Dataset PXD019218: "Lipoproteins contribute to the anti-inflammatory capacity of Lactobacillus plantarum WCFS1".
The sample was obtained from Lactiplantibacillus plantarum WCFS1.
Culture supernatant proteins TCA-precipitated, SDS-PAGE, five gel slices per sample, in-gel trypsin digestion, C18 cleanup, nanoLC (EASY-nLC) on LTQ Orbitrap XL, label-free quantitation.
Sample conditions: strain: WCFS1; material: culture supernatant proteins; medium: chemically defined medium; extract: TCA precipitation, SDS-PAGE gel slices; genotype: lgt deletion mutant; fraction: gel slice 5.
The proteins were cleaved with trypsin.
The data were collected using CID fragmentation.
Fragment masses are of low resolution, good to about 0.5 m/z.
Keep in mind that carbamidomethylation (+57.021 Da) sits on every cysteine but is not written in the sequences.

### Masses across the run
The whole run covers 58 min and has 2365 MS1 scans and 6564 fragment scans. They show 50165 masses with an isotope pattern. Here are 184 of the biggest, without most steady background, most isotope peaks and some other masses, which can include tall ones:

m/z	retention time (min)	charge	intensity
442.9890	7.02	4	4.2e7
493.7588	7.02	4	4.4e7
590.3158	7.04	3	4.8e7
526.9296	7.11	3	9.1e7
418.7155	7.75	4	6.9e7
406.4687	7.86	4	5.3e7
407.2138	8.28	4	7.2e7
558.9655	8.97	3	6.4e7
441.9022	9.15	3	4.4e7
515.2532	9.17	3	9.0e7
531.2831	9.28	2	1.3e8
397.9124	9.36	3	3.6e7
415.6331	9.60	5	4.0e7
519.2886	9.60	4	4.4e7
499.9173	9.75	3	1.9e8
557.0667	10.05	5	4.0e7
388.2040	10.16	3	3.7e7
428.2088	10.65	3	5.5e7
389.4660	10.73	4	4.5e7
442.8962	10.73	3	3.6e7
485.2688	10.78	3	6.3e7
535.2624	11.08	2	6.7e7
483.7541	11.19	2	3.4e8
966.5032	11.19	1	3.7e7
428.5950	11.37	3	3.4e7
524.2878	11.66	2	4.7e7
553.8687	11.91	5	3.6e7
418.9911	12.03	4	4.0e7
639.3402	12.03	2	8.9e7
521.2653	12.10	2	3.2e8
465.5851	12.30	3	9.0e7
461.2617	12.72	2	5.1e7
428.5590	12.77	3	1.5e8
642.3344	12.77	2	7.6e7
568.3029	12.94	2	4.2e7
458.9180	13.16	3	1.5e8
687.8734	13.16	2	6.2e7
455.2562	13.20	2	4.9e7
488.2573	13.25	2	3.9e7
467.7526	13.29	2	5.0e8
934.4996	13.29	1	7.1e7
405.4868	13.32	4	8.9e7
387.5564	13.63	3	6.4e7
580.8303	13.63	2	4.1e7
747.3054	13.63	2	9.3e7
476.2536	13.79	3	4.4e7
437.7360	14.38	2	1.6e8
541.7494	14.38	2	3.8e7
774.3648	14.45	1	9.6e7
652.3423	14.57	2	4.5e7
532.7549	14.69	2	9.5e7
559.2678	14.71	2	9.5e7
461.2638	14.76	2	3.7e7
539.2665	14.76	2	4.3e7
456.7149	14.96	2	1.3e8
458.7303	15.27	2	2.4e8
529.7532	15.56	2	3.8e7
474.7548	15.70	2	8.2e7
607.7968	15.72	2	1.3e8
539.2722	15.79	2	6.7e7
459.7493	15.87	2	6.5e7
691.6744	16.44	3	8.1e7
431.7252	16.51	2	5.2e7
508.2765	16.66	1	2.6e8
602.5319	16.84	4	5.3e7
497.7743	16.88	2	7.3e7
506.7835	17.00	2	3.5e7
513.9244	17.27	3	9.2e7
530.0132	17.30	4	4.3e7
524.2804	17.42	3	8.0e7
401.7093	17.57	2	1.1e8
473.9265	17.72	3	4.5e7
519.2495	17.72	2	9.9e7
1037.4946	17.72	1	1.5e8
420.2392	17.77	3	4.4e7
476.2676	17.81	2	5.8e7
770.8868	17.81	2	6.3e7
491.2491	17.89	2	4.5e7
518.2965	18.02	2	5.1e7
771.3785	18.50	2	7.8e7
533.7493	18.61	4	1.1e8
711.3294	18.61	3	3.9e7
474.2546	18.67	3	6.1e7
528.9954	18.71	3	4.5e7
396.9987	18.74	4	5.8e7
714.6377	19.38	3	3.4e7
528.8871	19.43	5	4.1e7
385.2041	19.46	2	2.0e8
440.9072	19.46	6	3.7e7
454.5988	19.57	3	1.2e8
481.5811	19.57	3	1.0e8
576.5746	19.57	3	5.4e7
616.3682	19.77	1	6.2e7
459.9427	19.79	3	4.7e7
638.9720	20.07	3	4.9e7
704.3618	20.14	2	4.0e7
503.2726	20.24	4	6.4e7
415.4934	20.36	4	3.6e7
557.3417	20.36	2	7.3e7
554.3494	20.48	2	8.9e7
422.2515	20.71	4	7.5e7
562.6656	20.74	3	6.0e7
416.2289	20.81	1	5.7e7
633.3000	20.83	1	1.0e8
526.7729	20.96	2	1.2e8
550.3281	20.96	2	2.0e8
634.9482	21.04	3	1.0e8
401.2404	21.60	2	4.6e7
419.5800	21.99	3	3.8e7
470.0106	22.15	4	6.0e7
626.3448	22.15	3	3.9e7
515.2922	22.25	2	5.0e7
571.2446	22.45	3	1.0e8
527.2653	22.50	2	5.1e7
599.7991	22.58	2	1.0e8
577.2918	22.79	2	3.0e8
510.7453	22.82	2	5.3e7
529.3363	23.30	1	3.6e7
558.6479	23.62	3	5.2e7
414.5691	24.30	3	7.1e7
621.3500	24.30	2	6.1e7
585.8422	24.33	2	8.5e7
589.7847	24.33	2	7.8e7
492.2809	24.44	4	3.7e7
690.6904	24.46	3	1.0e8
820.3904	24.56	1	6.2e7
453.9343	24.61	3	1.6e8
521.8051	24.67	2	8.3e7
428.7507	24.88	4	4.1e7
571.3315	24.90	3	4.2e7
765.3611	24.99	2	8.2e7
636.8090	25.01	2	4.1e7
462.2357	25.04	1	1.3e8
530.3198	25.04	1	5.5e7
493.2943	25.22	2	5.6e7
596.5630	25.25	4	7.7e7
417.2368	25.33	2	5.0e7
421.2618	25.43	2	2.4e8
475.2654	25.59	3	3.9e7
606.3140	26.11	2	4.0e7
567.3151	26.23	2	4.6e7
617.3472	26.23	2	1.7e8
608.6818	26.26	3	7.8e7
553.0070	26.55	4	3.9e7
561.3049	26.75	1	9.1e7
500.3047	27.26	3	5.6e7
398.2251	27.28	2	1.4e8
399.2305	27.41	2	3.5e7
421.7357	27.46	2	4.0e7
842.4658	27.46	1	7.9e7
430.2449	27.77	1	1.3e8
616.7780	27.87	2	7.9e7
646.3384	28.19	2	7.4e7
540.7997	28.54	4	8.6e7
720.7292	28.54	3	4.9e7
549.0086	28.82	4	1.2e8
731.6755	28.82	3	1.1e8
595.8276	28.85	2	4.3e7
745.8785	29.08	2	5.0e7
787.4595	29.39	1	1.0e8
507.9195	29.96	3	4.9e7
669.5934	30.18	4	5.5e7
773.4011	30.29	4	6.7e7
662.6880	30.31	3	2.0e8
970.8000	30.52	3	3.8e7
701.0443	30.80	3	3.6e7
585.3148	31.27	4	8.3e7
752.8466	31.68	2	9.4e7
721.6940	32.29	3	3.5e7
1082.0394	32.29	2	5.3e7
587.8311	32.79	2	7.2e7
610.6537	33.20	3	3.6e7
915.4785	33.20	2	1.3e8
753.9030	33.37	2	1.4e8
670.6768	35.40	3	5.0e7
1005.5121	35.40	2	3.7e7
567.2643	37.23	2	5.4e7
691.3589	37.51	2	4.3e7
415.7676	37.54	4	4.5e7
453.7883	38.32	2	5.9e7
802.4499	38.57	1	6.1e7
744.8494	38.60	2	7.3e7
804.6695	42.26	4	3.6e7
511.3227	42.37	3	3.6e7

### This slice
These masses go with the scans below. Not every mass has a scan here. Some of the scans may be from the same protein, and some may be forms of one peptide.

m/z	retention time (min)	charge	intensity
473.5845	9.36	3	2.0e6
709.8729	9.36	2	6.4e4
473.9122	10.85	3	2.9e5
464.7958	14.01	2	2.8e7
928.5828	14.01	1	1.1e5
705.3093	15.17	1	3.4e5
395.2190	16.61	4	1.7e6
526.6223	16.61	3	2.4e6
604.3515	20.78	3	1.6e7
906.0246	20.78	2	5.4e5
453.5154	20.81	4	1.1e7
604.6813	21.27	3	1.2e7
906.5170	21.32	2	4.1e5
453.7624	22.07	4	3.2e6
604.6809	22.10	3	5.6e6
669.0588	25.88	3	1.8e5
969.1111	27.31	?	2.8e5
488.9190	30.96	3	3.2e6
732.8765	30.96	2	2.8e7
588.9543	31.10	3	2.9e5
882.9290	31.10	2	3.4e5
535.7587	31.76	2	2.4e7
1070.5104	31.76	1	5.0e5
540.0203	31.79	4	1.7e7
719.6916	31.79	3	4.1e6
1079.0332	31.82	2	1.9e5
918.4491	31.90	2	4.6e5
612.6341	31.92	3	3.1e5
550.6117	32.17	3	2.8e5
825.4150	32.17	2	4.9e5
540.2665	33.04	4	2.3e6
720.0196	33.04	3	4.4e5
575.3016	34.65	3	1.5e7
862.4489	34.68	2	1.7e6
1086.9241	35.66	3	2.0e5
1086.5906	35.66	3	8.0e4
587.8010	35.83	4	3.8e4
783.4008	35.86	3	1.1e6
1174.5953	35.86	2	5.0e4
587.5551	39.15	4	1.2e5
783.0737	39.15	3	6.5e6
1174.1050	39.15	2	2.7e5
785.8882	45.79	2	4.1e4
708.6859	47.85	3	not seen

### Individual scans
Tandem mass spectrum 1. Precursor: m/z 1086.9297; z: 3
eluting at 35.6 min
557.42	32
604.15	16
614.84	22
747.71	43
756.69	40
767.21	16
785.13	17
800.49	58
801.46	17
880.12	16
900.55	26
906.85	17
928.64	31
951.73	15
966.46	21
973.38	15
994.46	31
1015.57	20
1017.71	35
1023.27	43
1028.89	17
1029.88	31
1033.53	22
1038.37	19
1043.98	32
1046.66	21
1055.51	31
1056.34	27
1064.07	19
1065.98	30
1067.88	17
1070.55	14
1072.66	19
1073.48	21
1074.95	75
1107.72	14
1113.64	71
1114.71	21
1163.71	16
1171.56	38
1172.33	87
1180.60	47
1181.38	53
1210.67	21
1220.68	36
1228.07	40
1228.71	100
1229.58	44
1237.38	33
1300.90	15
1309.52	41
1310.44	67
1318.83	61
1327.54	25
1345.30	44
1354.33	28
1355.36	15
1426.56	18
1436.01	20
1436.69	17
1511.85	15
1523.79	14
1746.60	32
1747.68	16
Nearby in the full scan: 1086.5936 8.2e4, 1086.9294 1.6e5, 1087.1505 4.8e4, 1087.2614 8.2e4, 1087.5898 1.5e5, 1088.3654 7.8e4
Interpretation: TASQYAYLYSGIKNADAIVN[Deamidated]GKKPVSSLGIK at M+1
How sure: 0.90
Protein: Oligopeptide ABC transporter, substrate binding protein (oppA, F9UN51)
Peak labels:
  557.42 y11++
  614.84 y12++
  756.69 y15++
  800.49 y8
  801.46 y8 M+1
  900.55 b17-H2O++
  906.85 y18++
  928.64 y9
  966.46 b18++
  1015.57 b19++
  1033.53 a9
  1046.66 y21-H2O++
  1055.51 y21++
  1064.07 b20-H2O++
  1073.48 b20++
  1113.64 y11
  1114.71 y11 M+1
  1180.60 y23++
  1210.67 y12-H2O
  1220.68 b23-H2O++
  1228.71 y12
  1237.38 y24++
  1318.83 y25++
  1327.54 b25++
  1354.33 y26++
  1436.01 y27++
  1511.85 y15

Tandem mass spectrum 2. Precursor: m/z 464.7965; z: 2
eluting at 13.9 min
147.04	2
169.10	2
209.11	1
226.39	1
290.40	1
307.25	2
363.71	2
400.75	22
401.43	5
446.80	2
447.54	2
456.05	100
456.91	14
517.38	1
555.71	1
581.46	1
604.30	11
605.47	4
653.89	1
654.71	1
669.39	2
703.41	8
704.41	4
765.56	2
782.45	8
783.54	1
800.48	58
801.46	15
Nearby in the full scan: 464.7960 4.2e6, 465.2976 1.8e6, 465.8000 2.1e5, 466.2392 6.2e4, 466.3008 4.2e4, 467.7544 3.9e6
Interpretation: KPVSSLGIK
How sure: 0.99
Protein: Oligopeptide ABC transporter, substrate binding protein (oppA, F9UN51)
Peak labels:
  147.04 y1
  209.11 b2-NH3
  307.25 b3-H2O
  400.75 y8++
  456.05 precursor-H2O++
  604.30 y6
  605.47 y6 M+1
  669.39 b7
  703.41 y7
  704.41 y7 M+1
  765.56 b8-NH3
  782.45 b8
  800.48 y8
  801.46 y8 M+1

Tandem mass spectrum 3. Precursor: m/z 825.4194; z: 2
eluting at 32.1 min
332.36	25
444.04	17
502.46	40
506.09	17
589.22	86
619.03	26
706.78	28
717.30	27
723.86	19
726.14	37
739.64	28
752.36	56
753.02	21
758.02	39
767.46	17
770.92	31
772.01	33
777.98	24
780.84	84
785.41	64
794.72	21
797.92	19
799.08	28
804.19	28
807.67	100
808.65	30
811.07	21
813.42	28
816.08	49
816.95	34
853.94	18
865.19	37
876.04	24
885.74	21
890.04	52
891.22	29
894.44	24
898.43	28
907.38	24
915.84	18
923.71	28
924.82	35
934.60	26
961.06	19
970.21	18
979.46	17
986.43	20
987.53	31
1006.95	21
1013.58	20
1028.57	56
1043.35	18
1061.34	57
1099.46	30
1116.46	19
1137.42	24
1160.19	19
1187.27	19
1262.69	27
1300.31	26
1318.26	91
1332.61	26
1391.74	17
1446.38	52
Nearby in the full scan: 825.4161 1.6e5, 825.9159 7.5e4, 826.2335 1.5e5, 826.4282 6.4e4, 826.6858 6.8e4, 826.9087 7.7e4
Interpretation: TASQYAYLYSGIKNA
How sure: 0.99
Protein: Oligopeptide ABC transporter, substrate binding protein (oppA, F9UN51)
Peak labels:
  502.46 y5
  589.22 y6
  723.86 b13++
  752.36 y7
  780.84 b14++
  785.41 b7
  816.08 precursor-H2O++
  865.19 y8
  898.43 b8
  1028.57 y9
  1043.35 b9-H2O
  1061.34 b9
  1099.46 y10
  1262.69 y11
  1446.38 b13

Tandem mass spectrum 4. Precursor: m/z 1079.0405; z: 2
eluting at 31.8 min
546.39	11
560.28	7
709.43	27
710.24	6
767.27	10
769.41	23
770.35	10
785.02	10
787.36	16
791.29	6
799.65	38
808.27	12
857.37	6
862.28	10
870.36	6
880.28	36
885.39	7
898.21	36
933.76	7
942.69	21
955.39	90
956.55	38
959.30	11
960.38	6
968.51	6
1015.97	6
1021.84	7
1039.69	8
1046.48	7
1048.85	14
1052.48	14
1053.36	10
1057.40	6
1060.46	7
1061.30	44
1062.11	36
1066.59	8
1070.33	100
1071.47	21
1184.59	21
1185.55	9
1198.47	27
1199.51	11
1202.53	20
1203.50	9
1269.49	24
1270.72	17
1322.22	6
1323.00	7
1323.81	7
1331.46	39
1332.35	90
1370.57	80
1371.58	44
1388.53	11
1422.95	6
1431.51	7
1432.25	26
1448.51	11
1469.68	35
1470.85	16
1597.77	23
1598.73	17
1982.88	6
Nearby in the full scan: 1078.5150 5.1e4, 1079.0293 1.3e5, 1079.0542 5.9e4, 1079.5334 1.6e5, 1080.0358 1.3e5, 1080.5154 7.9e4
Interpretation: WSNGDKVTAKDFVYGWQR
How sure: 0.99
Protein: Oligopeptide ABC transporter, substrate binding protein (oppA, F9UN51)
Peak labels:
  546.39 y4
  560.28 b5
  709.43 y5
  710.24 y5 M+1
  769.41 b7-H2O
  787.36 b7
  791.29 y6-NH3
  799.65 y13++
  808.27 y6
  857.37 y14++
  870.36 b8-H2O
  885.39 y15++
  942.69 y16++
  955.39 y7
  956.55 y7 M+1
  959.30 b9
  960.38 b9 M+1
  1052.48 y8-H2O
  1184.59 b11-H2O
  1185.55 b11-H2O M+1
  1198.47 y9
  1199.51 y9 M+1
  1202.53 b11
  1203.50 b11 M+1
  1269.49 y10
  1370.57 y11
  1371.58 y11 M+1
  1431.51 b13-NH3
  1448.51 b13
  1469.68 y12
  1470.85 y12 M+1
  1597.77 y13
  1598.73 y13 M+1
  1982.88 b17

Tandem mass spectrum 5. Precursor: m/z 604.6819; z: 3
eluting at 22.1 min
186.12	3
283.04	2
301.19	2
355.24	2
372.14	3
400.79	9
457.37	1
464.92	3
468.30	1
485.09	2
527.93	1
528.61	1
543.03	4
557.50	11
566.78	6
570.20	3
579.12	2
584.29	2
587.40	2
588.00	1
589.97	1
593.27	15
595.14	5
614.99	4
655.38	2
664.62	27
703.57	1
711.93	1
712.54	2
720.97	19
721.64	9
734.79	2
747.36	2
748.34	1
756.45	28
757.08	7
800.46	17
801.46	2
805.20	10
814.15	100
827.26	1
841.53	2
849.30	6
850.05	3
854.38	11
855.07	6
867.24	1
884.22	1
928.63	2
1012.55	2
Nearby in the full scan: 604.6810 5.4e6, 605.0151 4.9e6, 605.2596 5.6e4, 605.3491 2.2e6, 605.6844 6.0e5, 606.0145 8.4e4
Interpretation: NADAIVN[Deamidated]GKKPVSSLGIK
How sure: 0.95
Protein: Oligopeptide ABC transporter, substrate binding protein (oppA, F9UN51)
Peak labels:
  186.12 b2
  372.14 b4
  400.79 y8++
  464.92 y9++
  485.09 b5
  543.03 y16+++
  557.50 y11++
  566.78 y17+++
  614.99 y12++
  655.38 y13-H2O++
  664.62 y13++
  720.97 y14++
  756.45 y15++ or b8
  800.46 y8
  801.46 y8 M+1
  805.20 y16-H2O++
  814.15 y16++
  1012.55 b10

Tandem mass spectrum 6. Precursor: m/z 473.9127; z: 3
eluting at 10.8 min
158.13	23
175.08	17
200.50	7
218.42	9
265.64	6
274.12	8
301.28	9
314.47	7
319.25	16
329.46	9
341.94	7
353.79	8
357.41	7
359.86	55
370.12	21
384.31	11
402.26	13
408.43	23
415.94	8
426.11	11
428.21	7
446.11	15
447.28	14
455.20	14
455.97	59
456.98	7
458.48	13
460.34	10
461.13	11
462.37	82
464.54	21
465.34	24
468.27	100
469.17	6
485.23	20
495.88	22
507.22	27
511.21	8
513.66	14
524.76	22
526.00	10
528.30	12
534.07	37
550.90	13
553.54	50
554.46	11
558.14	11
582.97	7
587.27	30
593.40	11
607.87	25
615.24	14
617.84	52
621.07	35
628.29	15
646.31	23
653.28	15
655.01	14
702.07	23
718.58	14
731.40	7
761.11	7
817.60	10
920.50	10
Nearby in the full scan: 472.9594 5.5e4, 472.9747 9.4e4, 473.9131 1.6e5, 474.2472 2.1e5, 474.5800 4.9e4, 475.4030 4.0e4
Interpretation: NAKWSN[Deamidated]GDKVTAK
How sure: 0.98
Protein: Oligopeptide ABC transporter, substrate binding protein (oppA, F9UN51)
Peak labels:
  319.25 y3
  359.86 y7++
  461.13 y9++
  468.27 precursor-H2O+++
  528.30 y5-H2O
  553.54 y10++
  587.27 b5
  617.84 y11++
  653.28 y12++
  718.58 y7
  920.50 y9

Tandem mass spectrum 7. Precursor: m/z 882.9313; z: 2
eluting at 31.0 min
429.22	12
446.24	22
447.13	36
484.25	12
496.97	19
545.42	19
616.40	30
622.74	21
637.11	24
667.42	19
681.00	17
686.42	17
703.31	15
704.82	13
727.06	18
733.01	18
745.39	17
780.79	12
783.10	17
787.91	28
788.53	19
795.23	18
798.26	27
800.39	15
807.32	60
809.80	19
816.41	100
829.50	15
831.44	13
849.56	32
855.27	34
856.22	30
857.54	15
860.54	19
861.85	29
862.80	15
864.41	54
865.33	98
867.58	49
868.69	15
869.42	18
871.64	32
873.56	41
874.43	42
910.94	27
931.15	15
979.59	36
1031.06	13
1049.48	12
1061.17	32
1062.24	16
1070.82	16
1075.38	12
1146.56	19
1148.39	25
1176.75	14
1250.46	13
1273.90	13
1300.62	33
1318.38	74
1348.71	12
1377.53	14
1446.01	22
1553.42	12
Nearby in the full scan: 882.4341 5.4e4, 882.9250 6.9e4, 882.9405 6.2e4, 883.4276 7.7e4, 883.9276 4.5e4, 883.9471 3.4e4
Against scan 3, this peptide measures about 115.02 Da heavier. The peaks in common include that scan's b9. Shifted by that mass: scan 3's y7 to 867.58 (y8 here), y11 to 1377.53 (y12 here).
Interpretation: TASQYAYLYSGIKNAD
How sure: 0.95
Protein: Oligopeptide ABC transporter, substrate binding protein (oppA, F9UN51)
Peak labels:
  447.13 y4
  816.41 b15++
  867.58 y8
  868.69 y8 M+1
  873.56 precursor-H2O++
  1061.17 b9
  1062.24 b9 M+1
  1148.39 b10
  1318.38 b12
  1377.53 y12

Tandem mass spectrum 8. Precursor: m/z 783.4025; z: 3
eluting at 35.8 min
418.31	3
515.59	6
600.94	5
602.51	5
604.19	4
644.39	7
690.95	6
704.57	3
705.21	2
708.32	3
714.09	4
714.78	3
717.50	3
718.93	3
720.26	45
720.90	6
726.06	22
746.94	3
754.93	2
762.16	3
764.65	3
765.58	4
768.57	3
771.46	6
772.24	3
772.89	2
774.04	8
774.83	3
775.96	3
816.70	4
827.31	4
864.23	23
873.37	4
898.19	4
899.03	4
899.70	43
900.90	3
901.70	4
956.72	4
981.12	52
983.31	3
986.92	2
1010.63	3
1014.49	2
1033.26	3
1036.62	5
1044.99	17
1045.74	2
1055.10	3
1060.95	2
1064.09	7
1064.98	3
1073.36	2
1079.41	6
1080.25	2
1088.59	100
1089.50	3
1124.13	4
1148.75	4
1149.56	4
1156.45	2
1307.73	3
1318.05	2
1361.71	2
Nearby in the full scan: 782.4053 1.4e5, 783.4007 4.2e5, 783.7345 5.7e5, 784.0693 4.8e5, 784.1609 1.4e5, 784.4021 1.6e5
Interpretation: TASQYAYLYSGIKNADAIVN[Deamidated]GK
How sure: 0.95
Protein: Oligopeptide ABC transporter, substrate binding protein (oppA, F9UN51)
Peak labels:
  418.31 y4
  600.94 y12++
  644.39 y13++
  720.26 y20-H2O+++
  726.06 y14++
  864.23 y16++
  899.70 y17++
  981.12 y18++
  1044.99 y19++
  1088.59 y20++
  1124.13 y21++

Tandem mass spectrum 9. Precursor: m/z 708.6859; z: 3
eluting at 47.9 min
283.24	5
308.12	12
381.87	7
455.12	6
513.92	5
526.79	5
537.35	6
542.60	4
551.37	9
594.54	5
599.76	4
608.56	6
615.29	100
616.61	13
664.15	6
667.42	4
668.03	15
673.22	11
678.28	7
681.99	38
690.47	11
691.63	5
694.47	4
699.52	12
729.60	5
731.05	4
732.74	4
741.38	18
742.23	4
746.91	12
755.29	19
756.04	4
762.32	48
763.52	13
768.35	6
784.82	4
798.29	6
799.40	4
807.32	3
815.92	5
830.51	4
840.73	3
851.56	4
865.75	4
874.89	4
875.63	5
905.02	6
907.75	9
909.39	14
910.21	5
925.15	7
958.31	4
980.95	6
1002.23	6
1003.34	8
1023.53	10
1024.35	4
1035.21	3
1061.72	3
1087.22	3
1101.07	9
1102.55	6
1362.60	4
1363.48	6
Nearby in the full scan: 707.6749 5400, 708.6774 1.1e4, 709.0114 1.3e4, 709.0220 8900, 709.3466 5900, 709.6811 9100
Interpretation: YFDKLMGFVNFFPQNEK
How sure: 0.99
Protein: Oligopeptide ABC transporter, substrate binding protein (oppA, F9UN51)
Peak labels:
  283.24 a2
  308.12 y5++
  551.37 b9++
  615.29 y5
  667.42 b5
  673.22 b11-H2O++ or b11-NH3++
  681.99 b11++
  755.29 b12++
  762.32 y6
  798.29 b6
  799.40 b6 M+1
  907.75 y15++
  909.39 y7
  910.21 y7 M+1
  925.15 b15++
  1023.53 y8
  1024.35 y8 M+1
  1362.60 b11

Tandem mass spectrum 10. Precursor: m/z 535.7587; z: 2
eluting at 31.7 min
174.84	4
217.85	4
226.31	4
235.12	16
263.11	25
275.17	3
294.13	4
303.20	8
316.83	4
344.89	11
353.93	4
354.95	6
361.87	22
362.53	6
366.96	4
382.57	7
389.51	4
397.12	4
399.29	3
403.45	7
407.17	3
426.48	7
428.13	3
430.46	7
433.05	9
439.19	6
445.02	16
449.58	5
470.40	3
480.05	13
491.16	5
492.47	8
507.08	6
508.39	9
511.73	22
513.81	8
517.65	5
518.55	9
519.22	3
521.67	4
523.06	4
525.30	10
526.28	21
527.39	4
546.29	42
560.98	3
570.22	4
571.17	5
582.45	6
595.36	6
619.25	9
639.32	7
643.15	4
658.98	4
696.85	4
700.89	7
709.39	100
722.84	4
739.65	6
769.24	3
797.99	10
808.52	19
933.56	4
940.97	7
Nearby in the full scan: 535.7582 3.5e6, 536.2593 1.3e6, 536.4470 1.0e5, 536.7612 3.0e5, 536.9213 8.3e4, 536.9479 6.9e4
Against scan 4, the neutral mass is about 1086.56 Da lighter. Recurring here: that scan's y4, y5 and y6.
Interpretation: DFVYGWQR
How sure: 0.99
Protein: Oligopeptide ABC transporter, substrate binding protein (oppA, F9UN51)
Peak labels:
  235.12 a2
  263.11 b2
  303.20 y2
  525.30 b4
  546.29 y4
  709.39 y5
  808.52 y6

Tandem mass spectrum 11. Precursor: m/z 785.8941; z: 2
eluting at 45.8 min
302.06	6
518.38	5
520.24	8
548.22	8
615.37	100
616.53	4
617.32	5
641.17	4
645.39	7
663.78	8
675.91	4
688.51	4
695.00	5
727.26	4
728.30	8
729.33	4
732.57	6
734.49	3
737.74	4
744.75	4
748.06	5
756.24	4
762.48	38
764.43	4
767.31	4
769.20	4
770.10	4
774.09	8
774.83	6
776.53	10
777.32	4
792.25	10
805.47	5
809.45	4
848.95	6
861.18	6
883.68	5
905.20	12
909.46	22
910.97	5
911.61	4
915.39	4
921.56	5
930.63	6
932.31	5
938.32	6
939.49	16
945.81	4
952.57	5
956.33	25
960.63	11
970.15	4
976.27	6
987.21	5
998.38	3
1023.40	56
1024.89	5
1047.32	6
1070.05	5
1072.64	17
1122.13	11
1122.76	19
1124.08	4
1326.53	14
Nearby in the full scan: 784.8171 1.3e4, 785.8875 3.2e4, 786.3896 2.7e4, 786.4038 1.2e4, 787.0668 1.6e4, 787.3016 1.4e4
Against scan 9, this peptide measures about 553.26 Da lighter. Shared peaks include that scan's y5, y6, y7 and y8. Moved by the same mass: scan 9's b11 to 809.45 (b7 here).
Interpretation: LMGFVNFFPQNEK
How sure: 0.99
Protein: Oligopeptide ABC transporter, substrate binding protein (oppA, F9UN51)
Peak labels:
  302.06 b3
  518.38 y4
  520.24 a5
  548.22 b5
  615.37 y5
  616.53 y5 M+1
  663.78 y11++
  762.48 y6
  776.53 precursor-H2O++
  792.25 b7-NH3
  809.45 b7
  909.46 y7
  938.32 b8-H2O
  939.49 b8-NH3
  956.33 b8
  1023.40 y8
  1122.76 y9
  1326.53 y11

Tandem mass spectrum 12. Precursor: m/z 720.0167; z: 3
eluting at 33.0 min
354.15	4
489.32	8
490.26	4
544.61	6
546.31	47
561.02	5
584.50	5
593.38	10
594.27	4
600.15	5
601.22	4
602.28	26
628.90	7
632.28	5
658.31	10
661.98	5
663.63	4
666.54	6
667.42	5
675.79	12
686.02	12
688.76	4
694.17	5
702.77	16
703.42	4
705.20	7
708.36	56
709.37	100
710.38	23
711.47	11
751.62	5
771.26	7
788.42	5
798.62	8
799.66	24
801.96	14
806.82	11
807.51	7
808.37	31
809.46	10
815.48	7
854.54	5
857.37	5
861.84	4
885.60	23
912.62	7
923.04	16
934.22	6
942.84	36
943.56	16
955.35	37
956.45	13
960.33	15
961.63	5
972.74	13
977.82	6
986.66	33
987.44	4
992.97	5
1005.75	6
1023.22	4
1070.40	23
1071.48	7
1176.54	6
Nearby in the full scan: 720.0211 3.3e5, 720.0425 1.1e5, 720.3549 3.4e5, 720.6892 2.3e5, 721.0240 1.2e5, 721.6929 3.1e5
Relative to scan 4, the neutral mass is about 0.96 Da heavier. The peaks in common include scan 4's y4, y5, y6, y7, y13++, y15++ and y16++.
Interpretation: WSN[Deamidated]GDKVTAKDFVYGWQR
How sure: 0.90
Protein: Oligopeptide ABC transporter, substrate binding protein (oppA, F9UN51)
Peak labels:
  489.32 y3
  546.31 y4
  561.02 b5
  593.38 b11-H2O++
  602.28 b11++
  658.31 y17+++
  675.79 b12++
  686.02 y11++
  709.37 y5
  710.38 y5 M+1
  771.26 b7-NH3
  788.42 b7
  799.66 y13++
  806.82 b14++
  808.37 y6
  809.46 y6 M+1
  885.60 y15++
  942.84 y16++
  955.35 y7
  956.45 y7 M+1
  960.33 b9
  986.66 y17++
  1070.40 y8

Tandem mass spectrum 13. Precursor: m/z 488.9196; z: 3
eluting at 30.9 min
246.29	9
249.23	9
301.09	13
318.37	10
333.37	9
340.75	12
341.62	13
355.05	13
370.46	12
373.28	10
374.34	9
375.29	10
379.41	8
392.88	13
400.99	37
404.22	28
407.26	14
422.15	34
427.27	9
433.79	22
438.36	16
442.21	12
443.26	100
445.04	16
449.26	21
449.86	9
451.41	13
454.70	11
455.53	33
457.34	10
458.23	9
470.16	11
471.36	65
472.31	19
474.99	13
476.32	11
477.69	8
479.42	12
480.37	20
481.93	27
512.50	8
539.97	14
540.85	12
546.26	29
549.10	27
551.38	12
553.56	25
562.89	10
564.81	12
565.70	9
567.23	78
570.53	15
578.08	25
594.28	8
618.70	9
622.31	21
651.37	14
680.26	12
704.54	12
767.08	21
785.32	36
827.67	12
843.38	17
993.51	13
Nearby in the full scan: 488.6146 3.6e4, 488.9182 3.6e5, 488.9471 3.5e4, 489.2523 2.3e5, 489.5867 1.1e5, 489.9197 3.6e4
Compared with scan 3, the neutral mass is about 185.09 Da lighter. The peaks in common include scan 3's b7. Shifted by that mass: that scan's y6 to 404.22 (y4 here), y7 to 567.23 (y5 here), y9 to 843.38 (y7 here).
Interpretation: TASQYAYLYSGIK
How sure: 0.90
Protein: Oligopeptide ABC transporter, substrate binding protein (oppA, F9UN51)
Peak labels:
  340.75 y6++
  404.22 y4
  422.15 y7++
  449.86 b8++
  567.23 y5
  622.31 b6
  785.32 b7
  843.38 y7

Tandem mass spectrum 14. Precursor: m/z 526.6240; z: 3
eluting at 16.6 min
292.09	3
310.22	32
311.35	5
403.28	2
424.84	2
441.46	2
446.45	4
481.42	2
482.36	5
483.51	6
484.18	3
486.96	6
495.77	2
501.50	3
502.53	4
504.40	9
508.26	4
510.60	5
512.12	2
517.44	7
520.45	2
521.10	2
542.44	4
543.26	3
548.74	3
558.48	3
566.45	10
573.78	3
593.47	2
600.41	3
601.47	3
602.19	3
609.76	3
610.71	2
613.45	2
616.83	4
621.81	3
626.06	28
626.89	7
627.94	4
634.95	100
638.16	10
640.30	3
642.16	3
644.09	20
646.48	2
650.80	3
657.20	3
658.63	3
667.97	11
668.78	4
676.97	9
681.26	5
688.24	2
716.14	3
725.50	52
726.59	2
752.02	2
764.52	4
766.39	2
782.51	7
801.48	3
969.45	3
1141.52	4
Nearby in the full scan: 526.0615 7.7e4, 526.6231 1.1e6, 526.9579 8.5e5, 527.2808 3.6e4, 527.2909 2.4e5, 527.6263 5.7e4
Interpretation: KPVSSLGIKADGDYK
How sure: 0.99
Protein: Oligopeptide ABC transporter, substrate binding protein (oppA, F9UN51)
Peak labels:
  310.22 y2
  626.06 b13-H2O++
  634.95 b13++
  667.97 y13-H2O++
  676.97 y13++
  725.50 y14++
  782.51 b8

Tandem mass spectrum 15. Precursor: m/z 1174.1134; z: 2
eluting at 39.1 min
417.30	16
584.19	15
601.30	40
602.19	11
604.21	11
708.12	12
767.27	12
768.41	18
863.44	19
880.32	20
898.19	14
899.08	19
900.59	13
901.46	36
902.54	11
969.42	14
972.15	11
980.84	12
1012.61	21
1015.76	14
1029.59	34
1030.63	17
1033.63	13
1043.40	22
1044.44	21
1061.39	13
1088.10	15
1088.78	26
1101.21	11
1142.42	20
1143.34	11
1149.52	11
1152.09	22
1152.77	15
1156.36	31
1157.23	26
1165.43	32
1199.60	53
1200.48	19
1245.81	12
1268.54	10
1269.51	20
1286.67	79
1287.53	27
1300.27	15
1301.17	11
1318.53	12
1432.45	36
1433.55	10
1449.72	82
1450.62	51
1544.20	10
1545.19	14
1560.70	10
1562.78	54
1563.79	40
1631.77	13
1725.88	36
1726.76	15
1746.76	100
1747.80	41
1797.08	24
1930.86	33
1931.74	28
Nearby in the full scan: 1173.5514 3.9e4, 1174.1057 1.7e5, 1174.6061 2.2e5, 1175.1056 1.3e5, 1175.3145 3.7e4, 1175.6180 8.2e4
Compared with scan 7, this peptide measures about 582.36 Da heavier. The peaks in common include scan 7's b9 and b12. Moved by the same mass: scan 7's y4 to 1029.59 (y10 here), y8 to 1449.72 (y14 here).
Interpretation: TASQYAYLYSGIKNADAIVNGK
How sure: 0.99
Protein: Oligopeptide ABC transporter, substrate binding protein (oppA, F9UN51)
Peak labels:
  417.30 y4
  601.30 y6
  602.19 y6 M+1
  604.21 b6-H2O
  767.27 b7-H2O
  768.41 b7-NH3
  863.44 y16++
  880.32 b8-H2O
  899.08 y17++
  901.46 y9
  902.54 y9 M+1
  1029.59 y10
  1030.63 y10 M+1
  1043.40 b9-H2O
  1061.39 b9
  1088.10 y20++
  1101.21 b21++
  1165.43 precursor-H2O++
  1199.60 y12
  1200.48 y12 M+1
  1286.67 y13
  1287.53 y13 M+1
  1318.53 b12
  1449.72 y14
  1450.62 y14 M+1
  1560.70 b14
  1562.78 y15
  1563.79 y15 M+1
  1631.77 b15
  1725.88 y16
  1726.76 y16 M+1
  1746.76 b16
  1747.80 b16 M+1
  1930.86 b18
  1931.74 b18 M+1

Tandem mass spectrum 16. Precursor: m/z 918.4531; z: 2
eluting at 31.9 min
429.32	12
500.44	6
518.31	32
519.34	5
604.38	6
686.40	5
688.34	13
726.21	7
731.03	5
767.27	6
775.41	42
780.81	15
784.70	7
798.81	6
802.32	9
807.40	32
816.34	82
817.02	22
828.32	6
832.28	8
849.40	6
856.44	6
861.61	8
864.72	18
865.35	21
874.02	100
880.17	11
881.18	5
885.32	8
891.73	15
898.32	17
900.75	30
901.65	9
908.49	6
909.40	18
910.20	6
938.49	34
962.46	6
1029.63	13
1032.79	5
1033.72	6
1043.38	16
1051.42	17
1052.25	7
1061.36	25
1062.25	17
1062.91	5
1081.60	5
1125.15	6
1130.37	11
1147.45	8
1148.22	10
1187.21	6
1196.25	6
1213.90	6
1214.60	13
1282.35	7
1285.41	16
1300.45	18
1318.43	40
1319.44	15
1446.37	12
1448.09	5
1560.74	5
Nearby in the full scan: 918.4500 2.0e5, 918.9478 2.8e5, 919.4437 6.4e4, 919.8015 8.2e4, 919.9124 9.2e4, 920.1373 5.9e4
Compared with scan 7, this peptide measures about 71.04 Da heavier. Recurring here: that scan's b9, b10, b12 and b15++. Moved by the same mass: scan 7's y4 to 518.31 (y5 here), y8 to 938.49 (y9 here).
Interpretation: TASQYAYLYSGIKNADA
How sure: 0.99
Protein: Oligopeptide ABC transporter, substrate binding protein (oppA, F9UN51)
Peak labels:
  518.31 y5
  519.34 y5 M+1
  604.38 b6-H2O
  688.34 y7
  767.27 b7-H2O
  775.41 y8
  780.81 b14++
  816.34 b15++
  832.28 y15++
  874.02 b16++
  880.17 b8-H2O
  881.18 b8-H2O M+1
  898.32 b8
  909.40 precursor-H2O++
  938.49 y9
  1043.38 b9-H2O
  1051.42 y10
  1052.25 y10 M+1
  1061.36 b9
  1062.25 b9 M+1
  1130.37 b10-H2O
  1148.22 b10
  1214.60 y11
  1285.41 y12
  1300.45 b12-H2O
  1318.43 b12
  1319.44 b12 M+1
  1560.74 b14

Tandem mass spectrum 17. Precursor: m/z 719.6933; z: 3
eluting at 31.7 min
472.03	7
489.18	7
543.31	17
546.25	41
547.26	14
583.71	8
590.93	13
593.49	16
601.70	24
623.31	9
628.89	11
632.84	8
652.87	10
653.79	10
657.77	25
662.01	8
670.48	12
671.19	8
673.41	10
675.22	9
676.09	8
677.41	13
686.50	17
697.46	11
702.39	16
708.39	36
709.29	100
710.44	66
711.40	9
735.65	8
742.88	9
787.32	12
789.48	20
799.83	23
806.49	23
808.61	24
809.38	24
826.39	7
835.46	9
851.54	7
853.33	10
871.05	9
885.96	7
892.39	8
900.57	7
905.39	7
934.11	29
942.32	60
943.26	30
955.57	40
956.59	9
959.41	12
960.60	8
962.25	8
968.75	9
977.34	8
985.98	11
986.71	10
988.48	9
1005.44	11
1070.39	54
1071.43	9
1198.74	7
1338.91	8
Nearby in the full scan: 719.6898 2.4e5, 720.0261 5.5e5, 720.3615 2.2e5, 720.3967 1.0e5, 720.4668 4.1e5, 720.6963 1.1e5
The same neutral mass as scan 4, in a different charge state and at about the same time. The peaks in common include that scan's b7, b9, y4, y5, y7, y9, y13++ and y16++.
Interpretation: WSNGDKVTAKDFVYGWQR
How sure: 0.99
Protein: Oligopeptide ABC transporter, substrate binding protein (oppA, F9UN51)
Peak labels:
  489.18 y3
  546.25 y4
  547.26 y4 M+1
  590.93 y15+++ or y9-H2O++
  601.70 b11++
  628.89 y16+++
  657.77 y17+++
  671.19 b6-NH3
  675.22 b12++
  709.29 y5
  735.65 y12++
  787.32 b7
  799.83 y13++
  806.49 b14++
  942.32 y16++
  955.57 y7
  956.59 y7 M+1
  959.41 b9
  960.60 b9 M+1
  985.98 y17++
  1070.39 y8
  1071.43 y8 M+1
  1198.74 y9

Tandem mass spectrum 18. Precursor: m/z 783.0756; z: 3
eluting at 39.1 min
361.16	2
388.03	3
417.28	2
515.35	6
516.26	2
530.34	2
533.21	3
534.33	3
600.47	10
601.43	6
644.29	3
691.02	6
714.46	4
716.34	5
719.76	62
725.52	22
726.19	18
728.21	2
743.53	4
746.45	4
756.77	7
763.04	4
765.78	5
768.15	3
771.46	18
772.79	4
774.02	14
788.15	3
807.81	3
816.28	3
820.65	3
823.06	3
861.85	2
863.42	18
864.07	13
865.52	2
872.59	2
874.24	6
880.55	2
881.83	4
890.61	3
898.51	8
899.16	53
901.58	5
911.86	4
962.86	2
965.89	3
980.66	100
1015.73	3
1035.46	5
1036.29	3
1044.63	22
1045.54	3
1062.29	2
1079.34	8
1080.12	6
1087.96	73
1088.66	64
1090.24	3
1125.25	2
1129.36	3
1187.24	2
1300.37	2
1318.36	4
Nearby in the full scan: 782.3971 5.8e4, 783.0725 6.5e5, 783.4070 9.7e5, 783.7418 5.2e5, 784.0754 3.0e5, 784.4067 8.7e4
Same neutral mass as scan 15, in a different charge state and at about the same time. Shared peaks include that scan's y4, y9, y16++, y17++ and y20++.
Interpretation: TASQYAYLYSGIKNADAIVNGK
How sure: 0.99
Protein: Oligopeptide ABC transporter, substrate binding protein (oppA, F9UN51)
Peak labels:
  417.28 y4
  530.34 y5
  600.47 y12++
  725.52 y14++
  863.42 y16++
  880.55 b8-H2O
  898.51 b8
  899.16 y17++
  901.58 y9
  980.66 y18++
  1015.73 b19++
  1044.63 y19++
  1087.96 y20++

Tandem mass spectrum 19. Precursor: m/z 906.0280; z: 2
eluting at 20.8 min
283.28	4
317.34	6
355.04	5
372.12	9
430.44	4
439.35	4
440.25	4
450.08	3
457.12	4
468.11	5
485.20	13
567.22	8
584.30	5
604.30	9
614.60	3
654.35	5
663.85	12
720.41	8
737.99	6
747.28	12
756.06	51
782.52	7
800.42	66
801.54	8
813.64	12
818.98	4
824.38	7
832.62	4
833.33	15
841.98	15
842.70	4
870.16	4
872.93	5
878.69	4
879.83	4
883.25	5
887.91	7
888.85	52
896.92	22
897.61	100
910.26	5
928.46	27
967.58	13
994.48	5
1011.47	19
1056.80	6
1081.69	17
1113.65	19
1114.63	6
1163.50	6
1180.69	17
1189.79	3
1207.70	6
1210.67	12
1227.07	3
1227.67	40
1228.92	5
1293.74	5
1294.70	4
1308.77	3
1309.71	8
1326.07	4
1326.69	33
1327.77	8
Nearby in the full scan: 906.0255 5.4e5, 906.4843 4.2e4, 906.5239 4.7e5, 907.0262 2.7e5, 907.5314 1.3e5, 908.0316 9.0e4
Relative to scan 5, this peptide measures about 0.98 Da lighter. The peaks in common include scan 5's b4, b5 and y8.
Interpretation: NADAIVNGKKPVSSLGIK
How sure: 0.99
Protein: Oligopeptide ABC transporter, substrate binding protein (oppA, F9UN51)
Peak labels:
  355.04 b4-NH3
  372.12 b4
  457.12 a5
  468.11 b5-NH3
  485.20 b5
  567.22 b6-NH3
  584.30 b6
  604.30 y6
  663.85 y13++
  720.41 y14++
  756.06 y15++
  800.42 y8
  801.54 y8 M+1
  813.64 y16++
  883.25 b9
  896.92 precursor-H2O++
  928.46 y9
  994.48 b10-NH3
  1011.47 b10
  1113.65 y11
  1114.63 y11 M+1
  1207.70 b12
  1210.67 y12-NH3
  1227.67 y12
  1294.70 b13
  1308.77 y13-H2O
  1309.71 y13-NH3
  1326.69 y13
  1327.77 y13 M+1

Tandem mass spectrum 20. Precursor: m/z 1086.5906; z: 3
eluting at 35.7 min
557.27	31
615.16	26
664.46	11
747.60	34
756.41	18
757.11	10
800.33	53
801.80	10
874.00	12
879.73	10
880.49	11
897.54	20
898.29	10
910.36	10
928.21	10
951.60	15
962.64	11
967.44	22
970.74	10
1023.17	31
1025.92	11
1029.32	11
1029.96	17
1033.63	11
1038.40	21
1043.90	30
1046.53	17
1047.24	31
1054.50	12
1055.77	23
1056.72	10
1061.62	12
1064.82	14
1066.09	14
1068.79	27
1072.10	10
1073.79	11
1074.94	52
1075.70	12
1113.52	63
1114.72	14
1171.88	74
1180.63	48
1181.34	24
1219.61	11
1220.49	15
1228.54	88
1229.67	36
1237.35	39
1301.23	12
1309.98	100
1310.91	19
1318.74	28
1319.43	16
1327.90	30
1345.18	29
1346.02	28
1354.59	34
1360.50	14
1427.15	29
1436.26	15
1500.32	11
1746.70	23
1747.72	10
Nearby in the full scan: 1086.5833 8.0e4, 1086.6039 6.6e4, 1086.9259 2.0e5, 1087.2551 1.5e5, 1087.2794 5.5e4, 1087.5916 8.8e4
Against scan 8, this peptide measures about 909.56 Da heavier. Moved by the same mass, divided by the ion's charge: that scan's y12++ to 1055.77 (y21++ here), y14++ to 1180.63 (y23++ here), y17++ to 1354.59 (y26++ here), y18++ to 1436.26 (y27++ here).
Interpretation: TASQYAYLYSGIKNADAIVN[Deamidated]GKKPVSSLGIK
How sure: 0.85
Also possible: something else (prob. 0.15)
Protein: Oligopeptide ABC transporter, substrate binding protein (oppA, F9UN51)
Peak labels:
  557.27 y11++
  664.46 y13++
  756.41 y15++
  800.33 y8
  874.00 b16++
  898.29 b8
  910.36 y9-H2O
  928.21 y9
  970.74 y19++
  1029.32 y29+++
  1055.77 y21++
  1113.52 y11
  1114.72 y11 M+1
  1180.63 y23++
  1220.49 b23-H2O++
  1228.54 y12
  1237.35 y24++
  1318.74 y25++ or b25-H2O++
  1327.90 b25++ or y13
  1354.59 y26++
  1436.26 y27++
  1746.70 b16
  1747.72 b16 M+1

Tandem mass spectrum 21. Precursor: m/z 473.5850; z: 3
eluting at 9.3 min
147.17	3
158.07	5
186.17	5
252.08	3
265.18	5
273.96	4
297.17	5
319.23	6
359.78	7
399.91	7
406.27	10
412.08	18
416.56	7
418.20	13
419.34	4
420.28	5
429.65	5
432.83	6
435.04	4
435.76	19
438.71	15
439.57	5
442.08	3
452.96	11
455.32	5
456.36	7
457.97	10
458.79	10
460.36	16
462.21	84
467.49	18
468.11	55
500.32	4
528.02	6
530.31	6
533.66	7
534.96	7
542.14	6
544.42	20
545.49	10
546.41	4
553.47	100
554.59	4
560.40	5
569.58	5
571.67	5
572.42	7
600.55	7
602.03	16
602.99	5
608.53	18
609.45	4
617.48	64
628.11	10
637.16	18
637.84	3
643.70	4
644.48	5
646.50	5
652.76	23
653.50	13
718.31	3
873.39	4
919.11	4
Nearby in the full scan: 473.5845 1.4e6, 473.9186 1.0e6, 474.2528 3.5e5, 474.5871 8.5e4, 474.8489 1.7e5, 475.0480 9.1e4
Compared with scan 6, this peptide measures about 0.98 Da lighter. Recurring here: that scan's y3, y7, y7++, y10++ and y11++.
Interpretation: NAKWSNGDKVTAK
How sure: 0.99
Protein: Oligopeptide ABC transporter, substrate binding protein (oppA, F9UN51)
Peak labels:
  147.17 y1
  186.17 b2
  297.17 b3-NH3
  319.23 y3
  359.78 y7++
  412.08 y11+++
  418.20 y4
  419.34 y4 M+1
  435.76 y12+++
  460.36 y9++
  500.32 b4
  544.42 y10-H2O++
  553.47 y10++
  608.53 y11-H2O++
  617.48 y11++
  628.11 b12-H2O++
  637.16 b12++
  652.76 y12++
  718.31 y7
  873.39 b8

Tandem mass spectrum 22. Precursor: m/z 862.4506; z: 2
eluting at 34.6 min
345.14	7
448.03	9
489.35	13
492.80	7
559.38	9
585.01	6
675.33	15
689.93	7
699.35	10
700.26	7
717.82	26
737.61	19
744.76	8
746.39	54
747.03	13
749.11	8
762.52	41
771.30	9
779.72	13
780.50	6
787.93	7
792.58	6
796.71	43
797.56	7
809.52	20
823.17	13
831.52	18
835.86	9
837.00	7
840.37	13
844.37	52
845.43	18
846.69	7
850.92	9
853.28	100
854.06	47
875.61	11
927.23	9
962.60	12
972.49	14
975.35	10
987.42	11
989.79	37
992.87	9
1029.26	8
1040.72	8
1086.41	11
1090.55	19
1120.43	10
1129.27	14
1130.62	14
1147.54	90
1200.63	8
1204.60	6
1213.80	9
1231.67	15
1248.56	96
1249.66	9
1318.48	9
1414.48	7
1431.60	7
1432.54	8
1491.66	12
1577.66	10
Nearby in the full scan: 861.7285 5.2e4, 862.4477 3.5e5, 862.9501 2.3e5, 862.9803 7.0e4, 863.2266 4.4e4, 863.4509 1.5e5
Interpretation: MTGWTGTNLSWTLKK
How sure: 0.99
Protein: Oligopeptide ABC transporter, substrate binding protein (oppA, F9UN51)
Peak labels:
  448.03 a4
  489.35 y4
  675.33 y5
  717.82 y12++
  746.39 y13++
  762.52 y6
  787.93 y14-H2O++
  796.71 y14++
  853.28 precursor-H2O++
  875.61 y7
  962.60 b9
  972.49 y8-NH3
  989.79 y8
  1090.55 y9
  1130.62 y10-NH3
  1147.54 y10
  1231.67 y11-NH3
  1248.56 y11
  1249.66 y11 M+1
  1318.48 b12-H2O
  1431.60 b13-H2O
  1432.54 b13-NH3
  1491.66 y13
  1577.66 b14

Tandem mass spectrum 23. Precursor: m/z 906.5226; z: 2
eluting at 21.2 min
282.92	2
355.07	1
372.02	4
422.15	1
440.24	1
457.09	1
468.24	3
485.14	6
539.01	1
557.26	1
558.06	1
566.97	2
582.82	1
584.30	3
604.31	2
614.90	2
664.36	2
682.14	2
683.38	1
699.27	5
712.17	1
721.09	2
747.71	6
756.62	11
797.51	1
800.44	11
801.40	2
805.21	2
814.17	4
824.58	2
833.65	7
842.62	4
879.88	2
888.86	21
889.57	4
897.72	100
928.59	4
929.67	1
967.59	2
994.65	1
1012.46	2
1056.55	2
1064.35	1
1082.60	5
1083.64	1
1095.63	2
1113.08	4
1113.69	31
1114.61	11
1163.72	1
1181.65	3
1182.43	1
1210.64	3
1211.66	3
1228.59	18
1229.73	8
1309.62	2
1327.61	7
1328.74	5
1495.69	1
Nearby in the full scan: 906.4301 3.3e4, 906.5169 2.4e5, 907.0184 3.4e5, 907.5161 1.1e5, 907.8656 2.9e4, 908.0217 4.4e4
Same neutral mass as scan 5, in a different charge state. The peaks in common include that scan's b4, b5, b10, y8, y13++ and y16++.
Interpretation: NADAIVN[Deamidated]GKKPVSSLGIK
How sure: 0.99
Protein: Oligopeptide ABC transporter, substrate binding protein (oppA, F9UN51)
Peak labels:
  372.02 b4
  468.24 b5-NH3
  485.14 b5
  584.30 b6
  604.31 y6
  664.36 y13++
  699.27 b7
  756.62 y15++
  800.44 y8
  801.40 y8 M+1
  814.17 y16++
  833.65 b17++
  897.72 precursor-H2O++
  928.59 y9
  929.67 y9 M+1
  1012.46 b10
  1113.69 y11
  1114.61 y11 M+1
  1210.64 y12-H2O
  1228.59 y12
  1229.73 y12 M+1
  1327.61 y13
  1328.74 y13 M+1

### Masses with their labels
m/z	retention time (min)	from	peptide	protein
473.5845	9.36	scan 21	NAKWSNGDKVTAK	oppA
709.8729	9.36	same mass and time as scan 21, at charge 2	NAKWSNGDKVTAK	oppA
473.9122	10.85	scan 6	NAKWSN[Deamidated]GDKVTAK	oppA
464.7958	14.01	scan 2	KPVSSLGIK	oppA
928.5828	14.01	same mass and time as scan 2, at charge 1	KPVSSLGIK	oppA
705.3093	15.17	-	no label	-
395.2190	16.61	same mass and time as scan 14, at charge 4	KPVSSLGIKADGDYK	oppA
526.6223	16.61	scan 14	KPVSSLGIKADGDYK	oppA
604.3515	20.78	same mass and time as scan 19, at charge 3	NADAIVNGKKPVSSLGIK	oppA
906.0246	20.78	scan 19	NADAIVNGKKPVSSLGIK	oppA
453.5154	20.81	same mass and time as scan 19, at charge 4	NADAIVNGKKPVSSLGIK	oppA
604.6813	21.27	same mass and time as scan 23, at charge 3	NADAIVN[Deamidated]GKKPVSSLGIK	oppA
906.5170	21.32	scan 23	NADAIVN[Deamidated]GKKPVSSLGIK	oppA
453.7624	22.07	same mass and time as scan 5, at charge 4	NADAIVN[Deamidated]GKKPVSSLGIK	oppA
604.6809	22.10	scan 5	NADAIVN[Deamidated]GKKPVSSLGIK	oppA
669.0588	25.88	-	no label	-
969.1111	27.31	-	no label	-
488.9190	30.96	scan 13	TASQYAYLYSGIK	oppA
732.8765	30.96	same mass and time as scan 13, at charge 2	TASQYAYLYSGIK	oppA
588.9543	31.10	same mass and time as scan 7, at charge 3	TASQYAYLYSGIKNAD	oppA
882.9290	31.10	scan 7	TASQYAYLYSGIKNAD	oppA
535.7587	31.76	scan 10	DFVYGWQR	oppA
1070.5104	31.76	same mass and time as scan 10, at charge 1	DFVYGWQR	oppA
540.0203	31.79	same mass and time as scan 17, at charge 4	WSNGDKVTAKDFVYGWQR	oppA
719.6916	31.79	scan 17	WSNGDKVTAKDFVYGWQR	oppA
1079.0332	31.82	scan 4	WSNGDKVTAKDFVYGWQR	oppA
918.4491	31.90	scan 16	TASQYAYLYSGIKNADA	oppA
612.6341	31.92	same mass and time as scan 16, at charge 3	TASQYAYLYSGIKNADA	oppA
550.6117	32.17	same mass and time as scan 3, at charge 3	TASQYAYLYSGIKNA	oppA
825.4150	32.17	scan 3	TASQYAYLYSGIKNA	oppA
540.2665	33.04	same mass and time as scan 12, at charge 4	WSN[Deamidated]GDKVTAKDFVYGWQR	oppA
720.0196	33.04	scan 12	WSN[Deamidated]GDKVTAKDFVYGWQR	oppA
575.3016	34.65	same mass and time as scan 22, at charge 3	MTGWTGTNLSWTLKK	oppA
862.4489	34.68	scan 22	MTGWTGTNLSWTLKK	oppA
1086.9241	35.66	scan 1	TASQYAYLYSGIKNADAIVN[Deamidated]GKKPVSSLGIK at M+1	oppA
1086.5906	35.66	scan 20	TASQYAYLYSGIKNADAIVN[Deamidated]GKKPVSSLGIK	oppA
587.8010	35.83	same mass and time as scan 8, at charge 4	TASQYAYLYSGIKNADAIVN[Deamidated]GK	oppA
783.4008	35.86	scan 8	TASQYAYLYSGIKNADAIVN[Deamidated]GK	oppA
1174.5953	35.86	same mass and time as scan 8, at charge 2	TASQYAYLYSGIKNADAIVN[Deamidated]GK	oppA
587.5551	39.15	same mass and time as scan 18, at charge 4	TASQYAYLYSGIKNADAIVNGK	oppA
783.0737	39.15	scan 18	TASQYAYLYSGIKNADAIVNGK	oppA
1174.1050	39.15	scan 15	TASQYAYLYSGIKNADAIVNGK	oppA
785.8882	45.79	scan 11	LMGFVNFFPQNEK	oppA
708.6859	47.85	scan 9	YFDKLMGFVNFFPQNEK	oppA

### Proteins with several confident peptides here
- Scans 1, 2, 3, 4, 5, 6, 7, 8, 9, 10, 11, 12, 13, 14, 15, 16, 17, 18, 19, 20, 21, 22 and 23: 15 peptides of Oligopeptide ABC transporter, substrate binding protein (oppA, F9UN51). These scans cover residues 101-121, 127-163, 174-190 and 214-228 of its 547 residues.